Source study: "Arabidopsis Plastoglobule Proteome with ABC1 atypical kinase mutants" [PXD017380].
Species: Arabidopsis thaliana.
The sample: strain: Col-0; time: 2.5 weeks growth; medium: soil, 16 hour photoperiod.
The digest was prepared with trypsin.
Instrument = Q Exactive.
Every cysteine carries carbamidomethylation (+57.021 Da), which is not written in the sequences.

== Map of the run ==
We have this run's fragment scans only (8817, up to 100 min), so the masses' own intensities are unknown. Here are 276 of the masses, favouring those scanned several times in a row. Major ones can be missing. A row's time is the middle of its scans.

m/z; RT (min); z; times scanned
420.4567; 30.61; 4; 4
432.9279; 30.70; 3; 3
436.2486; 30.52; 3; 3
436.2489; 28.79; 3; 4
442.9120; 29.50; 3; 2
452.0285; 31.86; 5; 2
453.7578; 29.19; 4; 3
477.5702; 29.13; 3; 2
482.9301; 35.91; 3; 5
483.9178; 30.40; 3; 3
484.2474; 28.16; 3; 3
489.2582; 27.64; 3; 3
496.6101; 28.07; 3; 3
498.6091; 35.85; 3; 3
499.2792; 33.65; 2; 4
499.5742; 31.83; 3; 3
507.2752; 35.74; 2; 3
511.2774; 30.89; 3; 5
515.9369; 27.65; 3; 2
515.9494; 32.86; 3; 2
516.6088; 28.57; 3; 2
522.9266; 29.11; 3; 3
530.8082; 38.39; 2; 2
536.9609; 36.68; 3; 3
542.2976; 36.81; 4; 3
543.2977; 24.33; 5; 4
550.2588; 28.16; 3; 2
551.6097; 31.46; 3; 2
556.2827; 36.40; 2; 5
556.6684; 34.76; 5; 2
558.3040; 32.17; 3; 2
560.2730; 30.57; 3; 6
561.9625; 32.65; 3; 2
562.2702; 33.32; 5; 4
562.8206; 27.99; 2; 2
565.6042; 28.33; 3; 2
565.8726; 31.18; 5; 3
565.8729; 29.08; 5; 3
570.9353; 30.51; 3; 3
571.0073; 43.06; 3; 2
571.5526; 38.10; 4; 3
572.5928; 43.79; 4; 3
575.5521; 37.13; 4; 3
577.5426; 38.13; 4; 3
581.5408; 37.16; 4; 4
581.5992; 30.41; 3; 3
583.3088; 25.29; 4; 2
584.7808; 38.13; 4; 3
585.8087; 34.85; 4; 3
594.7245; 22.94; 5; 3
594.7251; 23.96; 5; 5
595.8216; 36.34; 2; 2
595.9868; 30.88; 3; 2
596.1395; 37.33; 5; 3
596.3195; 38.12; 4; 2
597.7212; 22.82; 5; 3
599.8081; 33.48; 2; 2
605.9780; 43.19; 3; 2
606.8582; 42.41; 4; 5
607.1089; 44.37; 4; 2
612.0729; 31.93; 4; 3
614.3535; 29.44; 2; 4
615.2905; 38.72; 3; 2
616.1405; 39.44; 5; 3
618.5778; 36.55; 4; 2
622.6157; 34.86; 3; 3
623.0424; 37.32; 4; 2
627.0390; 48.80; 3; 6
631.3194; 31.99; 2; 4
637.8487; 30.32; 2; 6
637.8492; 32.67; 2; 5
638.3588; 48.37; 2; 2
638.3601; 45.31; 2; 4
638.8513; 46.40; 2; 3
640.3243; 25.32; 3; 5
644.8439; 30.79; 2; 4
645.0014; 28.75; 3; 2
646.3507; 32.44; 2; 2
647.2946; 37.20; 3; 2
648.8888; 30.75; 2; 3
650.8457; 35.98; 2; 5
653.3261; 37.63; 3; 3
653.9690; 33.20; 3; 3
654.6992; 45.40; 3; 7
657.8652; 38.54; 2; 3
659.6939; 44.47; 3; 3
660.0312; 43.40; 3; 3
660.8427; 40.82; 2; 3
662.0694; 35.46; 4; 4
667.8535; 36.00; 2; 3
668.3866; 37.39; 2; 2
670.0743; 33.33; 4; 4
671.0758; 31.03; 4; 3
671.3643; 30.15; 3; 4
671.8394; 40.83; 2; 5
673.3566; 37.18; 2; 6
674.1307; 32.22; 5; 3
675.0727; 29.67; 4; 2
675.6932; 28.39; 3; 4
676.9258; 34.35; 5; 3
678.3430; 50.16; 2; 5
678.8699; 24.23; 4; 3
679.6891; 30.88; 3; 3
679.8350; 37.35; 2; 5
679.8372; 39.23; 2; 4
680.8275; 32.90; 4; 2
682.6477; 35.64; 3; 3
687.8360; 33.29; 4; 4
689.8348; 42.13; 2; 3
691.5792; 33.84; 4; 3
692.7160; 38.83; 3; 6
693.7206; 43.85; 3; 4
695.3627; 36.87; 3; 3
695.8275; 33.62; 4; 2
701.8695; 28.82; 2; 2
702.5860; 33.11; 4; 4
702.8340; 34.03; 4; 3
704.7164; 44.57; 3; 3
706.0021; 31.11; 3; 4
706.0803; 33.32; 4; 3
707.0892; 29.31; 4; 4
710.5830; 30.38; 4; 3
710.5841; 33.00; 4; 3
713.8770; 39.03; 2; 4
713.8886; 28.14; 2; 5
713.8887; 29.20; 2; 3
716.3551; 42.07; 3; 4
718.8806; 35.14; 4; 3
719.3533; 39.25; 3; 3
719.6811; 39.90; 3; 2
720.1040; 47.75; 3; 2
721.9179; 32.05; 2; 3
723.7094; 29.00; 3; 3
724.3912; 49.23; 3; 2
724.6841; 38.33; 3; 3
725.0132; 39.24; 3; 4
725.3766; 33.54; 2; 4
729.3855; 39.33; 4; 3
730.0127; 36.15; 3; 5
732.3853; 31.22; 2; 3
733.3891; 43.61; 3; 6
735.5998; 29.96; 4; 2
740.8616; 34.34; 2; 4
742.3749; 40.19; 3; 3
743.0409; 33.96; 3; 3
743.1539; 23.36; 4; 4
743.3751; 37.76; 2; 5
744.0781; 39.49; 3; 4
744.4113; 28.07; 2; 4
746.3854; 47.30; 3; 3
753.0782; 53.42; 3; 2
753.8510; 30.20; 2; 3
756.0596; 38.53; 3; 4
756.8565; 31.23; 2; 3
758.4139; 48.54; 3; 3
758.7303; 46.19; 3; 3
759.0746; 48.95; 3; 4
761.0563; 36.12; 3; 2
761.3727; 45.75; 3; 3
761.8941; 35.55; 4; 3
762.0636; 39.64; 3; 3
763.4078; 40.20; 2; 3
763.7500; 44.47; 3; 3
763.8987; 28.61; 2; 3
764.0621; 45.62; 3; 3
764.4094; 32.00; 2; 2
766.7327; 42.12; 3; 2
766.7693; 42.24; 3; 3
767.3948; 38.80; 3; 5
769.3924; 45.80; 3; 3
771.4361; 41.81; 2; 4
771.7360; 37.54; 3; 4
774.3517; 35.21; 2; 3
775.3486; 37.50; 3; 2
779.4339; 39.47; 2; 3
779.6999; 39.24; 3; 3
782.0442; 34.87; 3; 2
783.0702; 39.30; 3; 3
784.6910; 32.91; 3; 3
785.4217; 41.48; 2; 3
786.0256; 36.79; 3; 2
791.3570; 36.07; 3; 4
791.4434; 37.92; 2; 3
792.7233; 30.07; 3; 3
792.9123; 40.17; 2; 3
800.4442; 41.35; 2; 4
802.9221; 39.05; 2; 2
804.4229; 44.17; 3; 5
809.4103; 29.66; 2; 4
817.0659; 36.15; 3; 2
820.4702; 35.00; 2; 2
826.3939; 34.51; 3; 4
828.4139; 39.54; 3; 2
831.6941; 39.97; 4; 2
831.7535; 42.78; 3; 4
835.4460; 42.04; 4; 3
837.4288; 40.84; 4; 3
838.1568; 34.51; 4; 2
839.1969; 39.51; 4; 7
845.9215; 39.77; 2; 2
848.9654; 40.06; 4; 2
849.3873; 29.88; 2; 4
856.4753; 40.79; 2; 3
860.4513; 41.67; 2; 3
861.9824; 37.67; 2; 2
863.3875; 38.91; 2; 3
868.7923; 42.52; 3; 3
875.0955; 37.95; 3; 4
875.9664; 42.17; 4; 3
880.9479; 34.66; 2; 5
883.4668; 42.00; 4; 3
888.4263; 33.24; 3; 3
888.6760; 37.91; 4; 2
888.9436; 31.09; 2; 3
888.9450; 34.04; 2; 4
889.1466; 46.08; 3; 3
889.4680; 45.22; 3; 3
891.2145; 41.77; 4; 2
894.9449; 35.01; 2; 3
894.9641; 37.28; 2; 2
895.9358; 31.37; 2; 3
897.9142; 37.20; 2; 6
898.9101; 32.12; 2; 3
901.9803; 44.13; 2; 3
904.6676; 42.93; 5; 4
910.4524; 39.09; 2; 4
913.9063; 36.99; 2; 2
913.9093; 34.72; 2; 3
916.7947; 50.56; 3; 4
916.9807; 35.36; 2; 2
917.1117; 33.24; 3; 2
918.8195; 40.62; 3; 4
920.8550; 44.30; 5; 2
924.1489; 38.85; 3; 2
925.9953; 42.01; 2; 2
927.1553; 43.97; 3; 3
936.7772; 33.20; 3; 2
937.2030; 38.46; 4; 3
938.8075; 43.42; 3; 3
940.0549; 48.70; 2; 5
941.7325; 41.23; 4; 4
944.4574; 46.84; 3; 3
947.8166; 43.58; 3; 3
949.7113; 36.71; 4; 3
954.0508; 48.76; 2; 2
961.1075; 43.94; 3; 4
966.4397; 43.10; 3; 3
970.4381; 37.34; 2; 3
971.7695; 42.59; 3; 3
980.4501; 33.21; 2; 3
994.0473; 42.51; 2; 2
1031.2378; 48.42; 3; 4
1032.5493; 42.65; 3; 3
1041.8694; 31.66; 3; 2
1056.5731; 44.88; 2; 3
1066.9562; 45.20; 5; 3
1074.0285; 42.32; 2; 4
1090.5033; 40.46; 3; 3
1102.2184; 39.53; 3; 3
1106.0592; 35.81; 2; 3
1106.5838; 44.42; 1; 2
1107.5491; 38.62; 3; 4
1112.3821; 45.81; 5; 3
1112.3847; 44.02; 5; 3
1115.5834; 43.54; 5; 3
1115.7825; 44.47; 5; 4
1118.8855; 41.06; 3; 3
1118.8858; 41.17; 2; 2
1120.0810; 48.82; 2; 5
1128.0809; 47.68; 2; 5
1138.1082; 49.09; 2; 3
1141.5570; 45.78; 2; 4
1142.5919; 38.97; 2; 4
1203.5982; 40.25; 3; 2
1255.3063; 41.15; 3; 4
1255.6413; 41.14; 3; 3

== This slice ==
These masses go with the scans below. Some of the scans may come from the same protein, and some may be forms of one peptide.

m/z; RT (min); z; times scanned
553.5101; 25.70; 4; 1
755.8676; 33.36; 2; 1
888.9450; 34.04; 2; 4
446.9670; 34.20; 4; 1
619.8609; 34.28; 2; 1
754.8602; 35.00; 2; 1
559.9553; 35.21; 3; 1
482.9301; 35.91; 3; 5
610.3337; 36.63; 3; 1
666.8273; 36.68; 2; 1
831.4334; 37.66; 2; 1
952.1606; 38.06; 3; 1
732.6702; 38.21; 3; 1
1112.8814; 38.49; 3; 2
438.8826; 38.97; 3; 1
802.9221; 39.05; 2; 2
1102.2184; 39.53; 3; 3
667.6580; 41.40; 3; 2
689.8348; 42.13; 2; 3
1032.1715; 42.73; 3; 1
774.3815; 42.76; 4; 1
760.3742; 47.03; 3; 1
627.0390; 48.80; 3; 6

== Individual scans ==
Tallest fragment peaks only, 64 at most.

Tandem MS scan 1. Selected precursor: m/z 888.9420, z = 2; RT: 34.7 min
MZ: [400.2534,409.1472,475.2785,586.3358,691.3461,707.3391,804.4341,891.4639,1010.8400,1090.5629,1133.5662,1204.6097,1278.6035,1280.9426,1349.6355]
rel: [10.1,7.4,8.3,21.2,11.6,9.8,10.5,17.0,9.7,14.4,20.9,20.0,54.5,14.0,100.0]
First choice: unassigned

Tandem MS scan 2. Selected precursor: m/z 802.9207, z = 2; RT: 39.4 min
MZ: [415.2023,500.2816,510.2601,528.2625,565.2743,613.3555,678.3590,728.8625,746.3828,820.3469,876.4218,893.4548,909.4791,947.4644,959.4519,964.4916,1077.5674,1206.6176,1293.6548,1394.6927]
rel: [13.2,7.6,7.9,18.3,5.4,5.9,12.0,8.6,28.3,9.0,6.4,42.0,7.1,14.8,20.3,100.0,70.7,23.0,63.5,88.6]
First choice: LPTSEIANTINEFR, very high
Fragment matches:
510.2601,b5-H2O+
528.2625,b5+
565.2743,y4+
678.3590,y5+
746.3828,y13++
876.4218,y7-NH3+
893.4548,y7+
909.4791,b9-H2O+
947.4644,y8-NH3+
964.4916,y8+
1077.5674,y9+
1206.6176,y10+
1293.6548,y11+
1394.6927,y12+

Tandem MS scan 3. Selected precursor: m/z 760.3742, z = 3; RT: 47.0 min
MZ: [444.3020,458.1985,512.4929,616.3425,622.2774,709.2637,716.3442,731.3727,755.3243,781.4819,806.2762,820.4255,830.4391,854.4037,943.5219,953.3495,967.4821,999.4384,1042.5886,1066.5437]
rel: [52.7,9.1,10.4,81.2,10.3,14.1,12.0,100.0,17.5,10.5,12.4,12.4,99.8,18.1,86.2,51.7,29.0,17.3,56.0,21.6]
First choice: M[Oxidation]PTFFETFPVVLVDGDGIVR and an aluminium ion in place of three protons (+23.958 Da), position not fixed by the fragments, very low
Fragment matches:
616.3425,y6+
622.2774,b5-H2O+
731.3727,y7+
820.4255,y15++
830.4391,y8+
943.5219,y9+
967.4821,y17++
1042.5886,y10+
1066.5437,y19++

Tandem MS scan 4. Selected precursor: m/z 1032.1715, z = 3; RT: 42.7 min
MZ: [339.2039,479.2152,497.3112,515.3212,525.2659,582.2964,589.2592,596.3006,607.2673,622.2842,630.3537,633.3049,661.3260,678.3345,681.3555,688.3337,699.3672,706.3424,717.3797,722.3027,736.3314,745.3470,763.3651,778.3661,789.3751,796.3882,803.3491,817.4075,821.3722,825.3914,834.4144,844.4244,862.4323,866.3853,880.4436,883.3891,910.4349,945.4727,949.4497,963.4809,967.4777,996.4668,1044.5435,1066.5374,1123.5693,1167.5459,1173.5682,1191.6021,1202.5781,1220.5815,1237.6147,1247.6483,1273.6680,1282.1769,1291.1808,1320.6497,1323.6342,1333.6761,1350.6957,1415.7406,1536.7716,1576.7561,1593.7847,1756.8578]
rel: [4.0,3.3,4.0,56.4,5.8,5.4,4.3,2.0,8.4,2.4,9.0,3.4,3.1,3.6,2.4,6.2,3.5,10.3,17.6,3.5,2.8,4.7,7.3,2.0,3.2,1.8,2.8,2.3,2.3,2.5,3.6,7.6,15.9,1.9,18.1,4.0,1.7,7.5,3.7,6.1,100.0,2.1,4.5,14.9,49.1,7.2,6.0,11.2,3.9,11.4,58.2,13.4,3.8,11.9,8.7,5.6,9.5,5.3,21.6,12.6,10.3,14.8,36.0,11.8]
First choice: YSVEQVGVTVEFYGGELNGVSYSDPATVK, very high
Fragment matches:
479.2152,b4+
497.3112,y5-H2O+
515.3212,y5+
525.2659,y10-NH3++
589.2592,b5-H2O+
630.3537,y6+
688.3337,b6-H2O+
699.3672,y7-H2O+
706.3424,b6+
717.3797,y7+
745.3470,b7-H2O+
763.3651,b7+
844.4244,b8-H2O+
862.4323,b8+
880.4436,y8+
945.4727,b9-H2O+
963.4809,b9+
967.4777,y9+
1044.5435,b10-H2O+
1066.5374,y10+
1123.5693,y11+
1191.6021,b11+
1220.5815,y12-NH3+
1237.6147,y12+
1320.6497,b12-H2O+
1333.6761,y13-NH3+
1350.6957,y13+
1536.7716,y15+
1576.7561,y16-NH3+
1593.7847,y16+
1756.8578,y17+

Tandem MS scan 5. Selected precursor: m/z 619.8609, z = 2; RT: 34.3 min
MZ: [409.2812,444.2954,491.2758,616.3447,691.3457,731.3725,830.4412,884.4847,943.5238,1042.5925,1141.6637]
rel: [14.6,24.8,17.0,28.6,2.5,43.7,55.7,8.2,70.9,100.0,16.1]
First choice: PVVLVDGDGIVR, very high
Fragment matches:
409.2812,b4+
444.2954,y4+
616.3447,y6+
731.3725,y7+
830.4412,y8+
943.5238,y9+
1042.5925,y10+
1141.6637,y11+

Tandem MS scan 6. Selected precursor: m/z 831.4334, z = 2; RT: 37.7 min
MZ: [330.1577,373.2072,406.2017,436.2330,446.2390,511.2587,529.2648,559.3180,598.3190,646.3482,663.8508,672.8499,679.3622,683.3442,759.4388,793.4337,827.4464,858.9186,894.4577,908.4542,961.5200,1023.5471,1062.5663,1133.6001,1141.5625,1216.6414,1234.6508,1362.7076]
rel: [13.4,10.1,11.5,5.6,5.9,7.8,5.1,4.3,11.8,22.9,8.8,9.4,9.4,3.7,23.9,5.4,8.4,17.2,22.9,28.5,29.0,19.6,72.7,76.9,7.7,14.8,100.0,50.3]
First choice: EAVQTATMALSLAEAR, very high
Fragment matches:
446.2390,y4+
511.2587,b5-H2O+
529.2648,b5+
559.3180,y5+
646.3482,y6+
672.8499,y13-H2O++
683.3442,b7-H2O+
759.4388,y7+
961.5200,y9+
1062.5663,y10+
1133.6001,y11+
1216.6414,b12+
1234.6508,y12+
1362.7076,y13+

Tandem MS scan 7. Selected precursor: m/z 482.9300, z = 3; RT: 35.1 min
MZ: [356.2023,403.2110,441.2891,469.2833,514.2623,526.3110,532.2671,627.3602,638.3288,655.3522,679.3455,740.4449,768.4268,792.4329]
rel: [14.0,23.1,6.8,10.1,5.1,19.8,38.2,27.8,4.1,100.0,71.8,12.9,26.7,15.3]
First choice: RAQLGEIFELDR, very high
Fragment matches:
356.2023,b3+
441.2891,a4+
469.2833,b4+
514.2623,y4-H2O+
526.3110,b5+
532.2671,y4+
627.3602,a6+
638.3288,b6-NH3+
655.3522,b6+
679.3455,y5+
768.4268,b7+
792.4329,y6+

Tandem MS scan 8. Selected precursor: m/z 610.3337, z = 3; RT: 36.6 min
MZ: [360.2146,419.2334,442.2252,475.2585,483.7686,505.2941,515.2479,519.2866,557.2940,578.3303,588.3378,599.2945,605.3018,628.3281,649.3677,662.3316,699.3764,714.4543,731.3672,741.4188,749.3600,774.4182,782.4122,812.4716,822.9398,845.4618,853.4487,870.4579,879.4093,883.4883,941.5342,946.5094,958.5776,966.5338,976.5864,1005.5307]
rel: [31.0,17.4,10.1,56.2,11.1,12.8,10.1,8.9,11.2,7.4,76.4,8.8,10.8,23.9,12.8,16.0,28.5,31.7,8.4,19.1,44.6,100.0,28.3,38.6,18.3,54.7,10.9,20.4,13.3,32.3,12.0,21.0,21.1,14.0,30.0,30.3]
First choice: AIALKDEAATAWLDVNK, high
Fragment matches:
475.2585,y4+
483.7686,b10-H2O++
519.2866,b11-H2O++
588.3378,y5+
741.4188,b7+
774.4182,y6+
812.4716,b8+
822.9398,y15++
845.4618,y7+
883.4883,b9+
946.5094,y8+
966.5338,b10-H2O+

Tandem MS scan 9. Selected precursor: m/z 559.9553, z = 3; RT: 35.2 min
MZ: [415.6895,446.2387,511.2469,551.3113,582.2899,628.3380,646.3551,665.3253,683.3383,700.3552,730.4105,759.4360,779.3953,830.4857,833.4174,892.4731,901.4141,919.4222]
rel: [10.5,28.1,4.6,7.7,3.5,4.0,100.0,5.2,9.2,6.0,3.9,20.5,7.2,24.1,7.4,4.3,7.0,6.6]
Compared with scan 6, this peptide measures about 15.99 Da heavier. Recurring here: scan 6's y4+, y6+ and y7+.
First choice: EAVQTATM[Oxidation]ALSLAEAR, high
Fragment matches:
446.2387,y4+
582.2899,b6-H2O+
628.3380,y6-H2O+
646.3551,y6+
683.3383,b7-H2O+
759.4360,y7+
830.4857,y8+
901.4141,b9-H2O+
919.4222,b9+

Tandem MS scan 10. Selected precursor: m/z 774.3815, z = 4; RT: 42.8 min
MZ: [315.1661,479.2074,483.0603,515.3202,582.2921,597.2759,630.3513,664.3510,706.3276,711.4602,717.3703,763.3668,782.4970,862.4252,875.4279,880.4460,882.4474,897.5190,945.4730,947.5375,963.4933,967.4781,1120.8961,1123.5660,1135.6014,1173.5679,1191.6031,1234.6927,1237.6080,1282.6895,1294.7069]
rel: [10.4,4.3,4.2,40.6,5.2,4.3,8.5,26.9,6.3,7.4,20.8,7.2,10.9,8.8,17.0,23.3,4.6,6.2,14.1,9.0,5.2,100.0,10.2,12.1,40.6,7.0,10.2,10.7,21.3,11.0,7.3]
Same neutral mass as scan 4, in a different charge state and at about the same time. The peaks in common include that scan's b11+, y5+, y6+, y7+, y8+, y9+, y11+ and y12+.
First choice: YSVEQVGVTVEFYGGELNGVSYSDPATVK, high
Fragment matches:
479.2074,b4+
515.3202,y5+
630.3513,y6+
706.3276,b6+
717.3703,y7+
763.3668,b7+
862.4252,b8+
880.4460,y8+
945.4730,b9-H2O+
963.4933,b9+
967.4781,y9+
1123.5660,y11+
1173.5679,b11-H2O+
1191.6031,b11+
1237.6080,y12+

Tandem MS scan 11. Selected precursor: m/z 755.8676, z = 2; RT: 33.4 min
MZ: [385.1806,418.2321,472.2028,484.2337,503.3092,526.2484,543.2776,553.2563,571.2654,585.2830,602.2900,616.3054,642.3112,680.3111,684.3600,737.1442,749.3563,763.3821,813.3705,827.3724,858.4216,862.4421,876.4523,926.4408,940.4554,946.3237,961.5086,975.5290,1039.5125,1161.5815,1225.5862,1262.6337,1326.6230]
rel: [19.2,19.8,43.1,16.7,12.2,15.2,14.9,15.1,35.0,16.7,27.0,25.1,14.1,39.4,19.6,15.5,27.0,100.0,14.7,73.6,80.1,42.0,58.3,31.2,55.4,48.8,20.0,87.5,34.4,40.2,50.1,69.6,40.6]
First choice: SPTGEVIFGGE[Methyl]TM[Oxidation]R, very low
Fragment matches:
472.2028,b5+
543.2776,a6+
553.2563,b6-H2O+
571.2654,b6+
616.3054,y6-CH4SO+
680.3111,y6+
684.3600,b7+
827.3724,y7+
876.4523,y8-CH4SO+
940.4554,y8+
975.5290,y9-CH4SO+
1039.5125,y9+
1161.5815,y11-CH4SO+
1225.5862,y11+
1262.6337,y12-CH4SO+
1326.6230,y12+

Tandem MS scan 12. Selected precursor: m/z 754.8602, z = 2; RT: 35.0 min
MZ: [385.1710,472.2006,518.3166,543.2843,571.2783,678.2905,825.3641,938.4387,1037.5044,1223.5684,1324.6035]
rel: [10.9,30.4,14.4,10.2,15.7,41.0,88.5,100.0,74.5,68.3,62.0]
First choice: SPTGEVIFGGET[Formyl]MR, very low
Fragment matches:
385.1710,internal-PTGE
472.2006,b5+
571.2783,b6+
678.2905,y6+
825.3641,y7+
938.4387,y8+
1037.5044,y9+
1223.5684,y11+
1324.6035,y12+

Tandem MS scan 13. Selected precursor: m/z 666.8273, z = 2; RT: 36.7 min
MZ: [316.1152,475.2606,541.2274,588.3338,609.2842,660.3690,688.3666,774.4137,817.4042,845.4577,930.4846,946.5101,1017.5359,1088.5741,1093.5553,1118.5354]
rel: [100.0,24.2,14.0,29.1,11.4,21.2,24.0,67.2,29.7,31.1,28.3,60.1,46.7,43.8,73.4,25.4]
Compared with scan 8, this peptide measures about 496.34 Da lighter. The peaks in common include scan 8's y4+, y5+, y6+, y7+ and y8+.
First choice: DEAATAWLDVNK, very high
Fragment matches:
316.1152,b3+
475.2606,y4+
541.2274,b6-H2O+
588.3338,y5+
774.4137,y6+
845.4577,y7+
946.5101,y8+
1017.5359,y9+
1088.5741,y10+

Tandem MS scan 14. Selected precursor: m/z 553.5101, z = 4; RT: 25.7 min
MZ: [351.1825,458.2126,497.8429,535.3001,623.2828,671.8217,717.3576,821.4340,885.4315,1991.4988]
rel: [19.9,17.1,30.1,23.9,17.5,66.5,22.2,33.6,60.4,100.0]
First choice: AAHAALSSCPVTCPLSHM[Oxidation]ER, high
Fragment matches:
351.1825,b4+
458.2126,internal-CPVT
535.3001,b6+
623.2828,y10++
671.8217,y11++
821.4340,y7-CH4SO+
885.4315,y7+

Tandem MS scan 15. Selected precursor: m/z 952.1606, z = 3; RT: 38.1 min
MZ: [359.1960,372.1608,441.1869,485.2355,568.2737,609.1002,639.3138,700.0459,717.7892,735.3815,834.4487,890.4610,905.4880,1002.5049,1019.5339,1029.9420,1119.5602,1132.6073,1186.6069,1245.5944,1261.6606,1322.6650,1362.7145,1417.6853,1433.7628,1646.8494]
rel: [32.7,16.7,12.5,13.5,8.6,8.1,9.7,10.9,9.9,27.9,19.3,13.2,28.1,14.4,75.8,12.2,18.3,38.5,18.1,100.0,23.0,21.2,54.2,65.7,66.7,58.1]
First choice: MTHAPLGSLNSVGGVATEINAVNYVSPR, high
Fragment matches:
441.1869,b4+
735.3815,y6+
834.4487,y7+
890.4610,b9-H2O+
905.4880,y8+
1002.5049,y9-NH3+
1019.5339,y9+
1132.6073,y10+
1261.6606,y11+
1322.6650,b14+
1362.7145,y12+
1433.7628,y13+
1646.8494,y16+

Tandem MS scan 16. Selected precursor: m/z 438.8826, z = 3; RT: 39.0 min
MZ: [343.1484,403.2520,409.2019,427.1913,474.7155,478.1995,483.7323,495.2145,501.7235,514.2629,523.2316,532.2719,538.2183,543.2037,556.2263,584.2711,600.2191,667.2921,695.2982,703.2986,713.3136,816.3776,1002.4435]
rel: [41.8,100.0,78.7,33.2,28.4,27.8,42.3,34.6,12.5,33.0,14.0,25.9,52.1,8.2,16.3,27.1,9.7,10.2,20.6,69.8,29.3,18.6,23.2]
First choice: AQLGEIFELDR plus an aluminium ion in place of three protons (+23.958 Da), site not determined, high
Fragment matches:
343.1484,y5-H2O++
427.1913,y3+
501.7235,y8++
538.2183,y4-H2O+
556.2263,y4+
703.2986,y5+
816.3776,y6+
1002.4435,y8+

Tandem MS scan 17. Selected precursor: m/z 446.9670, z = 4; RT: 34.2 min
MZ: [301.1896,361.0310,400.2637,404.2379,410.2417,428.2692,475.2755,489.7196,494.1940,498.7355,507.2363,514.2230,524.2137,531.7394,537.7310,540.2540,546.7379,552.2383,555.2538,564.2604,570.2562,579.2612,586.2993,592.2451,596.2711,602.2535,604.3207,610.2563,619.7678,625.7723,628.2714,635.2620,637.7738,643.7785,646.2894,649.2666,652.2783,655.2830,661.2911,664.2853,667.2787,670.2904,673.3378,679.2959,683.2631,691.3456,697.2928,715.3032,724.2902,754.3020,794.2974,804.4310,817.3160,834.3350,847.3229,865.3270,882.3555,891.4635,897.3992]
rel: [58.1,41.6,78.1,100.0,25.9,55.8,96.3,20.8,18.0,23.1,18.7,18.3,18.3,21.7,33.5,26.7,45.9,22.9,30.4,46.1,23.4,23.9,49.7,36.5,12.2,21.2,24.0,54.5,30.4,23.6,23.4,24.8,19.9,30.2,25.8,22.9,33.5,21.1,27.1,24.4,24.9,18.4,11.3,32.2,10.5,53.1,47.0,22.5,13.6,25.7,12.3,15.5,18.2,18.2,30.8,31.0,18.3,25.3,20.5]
First choice: VSAGLAENQSLSEAWAK plus an aluminium ion in place of three protons (+23.958 Da), site not determined, high
Fragment matches:
404.2379,y3+
410.2417,b5-H2O+
475.2755,y4+
586.2993,y5-H2O+
604.3207,y5+
635.2620,y11-NH3++
643.7785,y11++
652.2783,b7+
670.2904,y12-H2O++
673.3378,y6-H2O+
679.2959,y12++
691.3456,y6+
804.4310,y7+
891.4635,y8+

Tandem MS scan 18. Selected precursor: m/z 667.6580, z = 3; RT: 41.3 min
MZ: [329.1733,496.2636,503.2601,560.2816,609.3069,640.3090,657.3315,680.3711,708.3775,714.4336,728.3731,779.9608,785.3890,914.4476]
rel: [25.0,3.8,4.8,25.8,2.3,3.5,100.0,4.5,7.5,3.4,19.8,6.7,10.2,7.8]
First choice: ALYFGGVYDTWAPGGGDVR, high
Fragment matches:
329.1733,y7++
503.2601,y5+
560.2816,y6+
609.3069,b6+
640.3090,y7-NH3+
657.3315,y7+
708.3775,b7+
728.3731,y8+
914.4476,y9+

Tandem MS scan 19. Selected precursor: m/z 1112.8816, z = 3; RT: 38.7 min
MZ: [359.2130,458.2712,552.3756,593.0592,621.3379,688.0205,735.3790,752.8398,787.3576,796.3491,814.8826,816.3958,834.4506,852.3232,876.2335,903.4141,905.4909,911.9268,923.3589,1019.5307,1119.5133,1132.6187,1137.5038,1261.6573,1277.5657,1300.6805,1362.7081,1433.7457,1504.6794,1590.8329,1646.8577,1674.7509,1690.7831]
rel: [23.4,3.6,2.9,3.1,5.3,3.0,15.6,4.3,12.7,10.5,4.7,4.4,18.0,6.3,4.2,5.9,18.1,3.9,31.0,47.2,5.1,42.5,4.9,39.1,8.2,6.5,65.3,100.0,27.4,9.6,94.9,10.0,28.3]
Compared with scan 15, the neutral mass is about 482.16 Da heavier. Recurring here: scan 15's y7+, y8+, y9+, y10+, y11+, y12+, y13+ and y16+. Moved by the same mass: scan 15's b4+ to 923.3589 (b8+ here).
First choice: SAEYM[Dioxidation]THAPLGSLNSVGGVATEINAVNYVSPR, high
Fragment matches:
458.2712,y4+
621.3379,y5+
735.3790,y6+
752.8398,b14++
787.3576,b15-H2O++
834.4506,y7+
852.3232,b7+
905.4909,y8+
923.3589,b8+
1019.5307,y9+
1132.6187,y10+
1261.6573,y11+
1362.7081,y12+
1433.7457,y13+
1504.6794,b14+
1646.8577,y16+
1690.7831,b16+

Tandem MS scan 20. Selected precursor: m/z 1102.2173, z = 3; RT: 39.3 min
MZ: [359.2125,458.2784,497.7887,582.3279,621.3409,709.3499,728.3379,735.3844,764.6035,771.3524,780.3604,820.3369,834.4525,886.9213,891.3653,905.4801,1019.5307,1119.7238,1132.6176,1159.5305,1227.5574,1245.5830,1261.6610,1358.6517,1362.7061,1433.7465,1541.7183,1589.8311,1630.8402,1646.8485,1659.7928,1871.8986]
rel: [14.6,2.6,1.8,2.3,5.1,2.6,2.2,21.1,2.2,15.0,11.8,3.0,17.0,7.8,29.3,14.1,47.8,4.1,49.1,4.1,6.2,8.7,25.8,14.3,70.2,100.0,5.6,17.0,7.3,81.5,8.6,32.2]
Against scan 19, this peptide measures about 31.99 Da lighter. Recurring here: scan 19's y7+, y8+, y9+, y10+, y11+, y12+, y13+ and y16+. Moved by the same mass: that scan's b7+ to 820.3369, b8+ to 891.3653.
First choice: SAEYMTHAPLGSLNSVGGVATEINAVNYVSPR, very high
Fragment matches:
359.2125,y3+
458.2784,y4+
582.3279,internal-PLGSLN
621.3409,y5+
728.3379,b14-NH3++
735.3844,y6+
771.3524,b15-H2O++
780.3604,b15++
820.3369,b7+
834.4525,y7+
886.9213,b18++
891.3653,b8+
905.4801,y8+
1019.5307,y9+
1132.6176,y10+
1227.5574,b12-H2O+
1245.5830,b12+
1261.6610,y11+
1358.6517,b13+
1362.7061,y12+
1433.7465,y13+
1541.7183,b15-H2O+
1589.8311,y15+
1646.8485,y16+
1871.8986,b19+

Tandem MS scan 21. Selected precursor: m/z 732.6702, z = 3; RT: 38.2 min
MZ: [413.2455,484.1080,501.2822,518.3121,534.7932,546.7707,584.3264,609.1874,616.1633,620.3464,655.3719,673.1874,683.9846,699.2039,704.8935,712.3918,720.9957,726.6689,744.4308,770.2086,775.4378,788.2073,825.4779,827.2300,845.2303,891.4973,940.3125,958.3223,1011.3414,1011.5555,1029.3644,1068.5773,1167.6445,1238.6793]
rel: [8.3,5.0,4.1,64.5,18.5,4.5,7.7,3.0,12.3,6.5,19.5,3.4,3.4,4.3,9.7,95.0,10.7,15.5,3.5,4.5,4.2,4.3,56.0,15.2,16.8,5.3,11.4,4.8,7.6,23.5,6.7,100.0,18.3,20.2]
First choice: AGSM[Oxidation]DNGDGIAVGWLGHPVFR, carrying an aluminium ion in place of three protons (+23.958 Da) at an undetermined site, high
Fragment matches:
413.2455,y7++
484.1080,b5-H2O+
501.2822,y4-NH3+
518.3121,y4+
534.7932,y9++
584.3264,y10++
609.1874,b7-CH4SO+
616.1633,b6+
655.3719,y5+
673.1874,b7+
704.8935,y13++
712.3918,y6+
726.6689,parent-H2O+++
770.2086,b8-H2O+
788.2073,b8+
825.4779,y7+
827.2300,b9-H2O+
845.2303,b9+
940.3125,b10-H2O+
958.3223,b10+
1011.3414,b11-H2O+
1011.5555,y8+
1029.3644,b11+
1068.5773,y9+
1167.6445,y10+
1238.6793,y11+

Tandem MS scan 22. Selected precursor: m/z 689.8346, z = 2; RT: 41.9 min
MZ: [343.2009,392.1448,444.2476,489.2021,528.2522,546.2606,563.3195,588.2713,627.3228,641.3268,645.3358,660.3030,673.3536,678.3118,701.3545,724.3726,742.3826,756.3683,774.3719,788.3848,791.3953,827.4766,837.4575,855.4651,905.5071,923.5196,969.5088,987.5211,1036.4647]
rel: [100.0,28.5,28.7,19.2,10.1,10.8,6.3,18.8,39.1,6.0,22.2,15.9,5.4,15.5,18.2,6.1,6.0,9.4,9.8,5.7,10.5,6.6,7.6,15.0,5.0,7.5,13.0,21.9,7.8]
First choice: DFEPVLSM[Oxidation]TPLN, very high
Fragment matches:
343.2009,y3+
392.1448,b3+
444.2476,y4+
489.2021,b4+
588.2713,b5+
660.3030,y6-H2O+
673.3536,a6+
678.3118,y6+
701.3545,b6+
774.3719,y7-NH3+
788.3848,b7+
791.3953,y7+
923.5196,y9-CH4SO+
969.5088,y9-H2O+
987.5211,y9+
1036.4647,b9+

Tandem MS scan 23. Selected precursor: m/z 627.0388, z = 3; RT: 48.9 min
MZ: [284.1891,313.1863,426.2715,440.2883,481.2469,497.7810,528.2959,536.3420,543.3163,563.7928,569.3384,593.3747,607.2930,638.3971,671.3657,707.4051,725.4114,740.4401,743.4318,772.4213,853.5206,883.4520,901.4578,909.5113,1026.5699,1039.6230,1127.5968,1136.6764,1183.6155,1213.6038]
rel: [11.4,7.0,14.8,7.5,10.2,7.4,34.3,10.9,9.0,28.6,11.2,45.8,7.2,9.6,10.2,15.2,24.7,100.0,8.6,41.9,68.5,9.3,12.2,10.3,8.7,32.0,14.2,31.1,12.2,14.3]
First choice: ITNLTLSPSVIFGYLLK, high
Fragment matches:
481.2469,internal-IFGY
536.3420,y4+
543.3163,b5+
593.3747,y5+
638.3971,b6-H2O+
740.4401,y6+
743.4318,b7+
853.5206,y7+
909.5113,b9-H2O+
1039.6230,y9+
1136.6764,y10+

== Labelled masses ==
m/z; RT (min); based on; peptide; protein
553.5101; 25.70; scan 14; AAHAALSSCPVTCPLSHM[Oxidation]ER; RNJ
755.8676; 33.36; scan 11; SPTGEVIFGGE[Methyl]TM[Oxidation]R (only a guess); psbC, if the peptide is right
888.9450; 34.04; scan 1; not assigned; -
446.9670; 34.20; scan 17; VSAGLAENQSLSEAWAK with an aluminium ion in place of three protons (+23.958 Da); the site is not settled; psbB
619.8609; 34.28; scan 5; PVVLVDGDGIVR; psbB
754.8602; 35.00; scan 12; SPTGEVIFGGET[Formyl]MR (only a guess); psbC, if the peptide is right
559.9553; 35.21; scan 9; EAVQTATM[Oxidation]ALSLAEAR; KEA1
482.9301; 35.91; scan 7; RAQLGEIFELDR; psbB
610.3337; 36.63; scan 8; AIALKDEAATAWLDVNK; KEA1
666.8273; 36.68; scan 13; DEAATAWLDVNK; KEA1
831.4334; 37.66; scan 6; EAVQTATMALSLAEAR; KEA1
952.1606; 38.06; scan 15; MTHAPLGSLNSVGGVATEINAVNYVSPR; psbC
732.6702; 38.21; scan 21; AGSM[Oxidation]DNGDGIAVGWLGHPVFR plus an aluminium ion in place of three protons (+23.958 Da), site not determined; psbB
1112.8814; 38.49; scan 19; SAEYM[Dioxidation]THAPLGSLNSVGGVATEINAVNYVSPR; psbC
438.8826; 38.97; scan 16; AQLGEIFELDR plus an aluminium ion in place of three protons (+23.958 Da), site not determined; psbB
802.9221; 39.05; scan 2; LPTSEIANTINEFR; KEA1
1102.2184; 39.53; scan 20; SAEYMTHAPLGSLNSVGGVATEINAVNYVSPR; psbC
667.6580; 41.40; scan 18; ALYFGGVYDTWAPGGGDVR; psbC
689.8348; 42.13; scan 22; DFEPVLSM[Oxidation]TPLN; psbC
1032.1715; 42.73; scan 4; YSVEQVGVTVEFYGGELNGVSYSDPATVK; psbB
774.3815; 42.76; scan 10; YSVEQVGVTVEFYGGELNGVSYSDPATVK; psbB
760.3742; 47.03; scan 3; M[Oxidation]PTFFETFPVVLVDGDGIVR and an aluminium ion in place of three protons (+23.958 Da), position not fixed by the fragments (only a guess); psbB, if the peptide is right
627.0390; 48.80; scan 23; ITNLTLSPSVIFGYLLK; psbC

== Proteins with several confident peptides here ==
- Scans 2, 6, 8, 9 and 13: 4 peptides of K(+) efflux antiporter 1, chloroplastic (KEA1, Q9ZTZ7). These scans cover residues 176-192, 209-224 and 1131-1144 of its 1193 residues.
- Scans 4, 5, 7, 10, 16, 17 and 21: 6 peptides of Photosystem II CP47 reaction center protein (psbB, P56777). These scans cover residues 288-304, 327-347, 367-378, 390-418 and 423-434 of its 508 residues. Scan 3 may belong here too.
- Scans 15, 18, 19, 20, 22 and 23: 5 peptides of Photosystem II CP43 reaction center protein (psbC, P56778). These scans cover residues 179-197, 199-215, 392-423 and 462-473 of its 473 residues. Scans 11 and 12 may belong here too.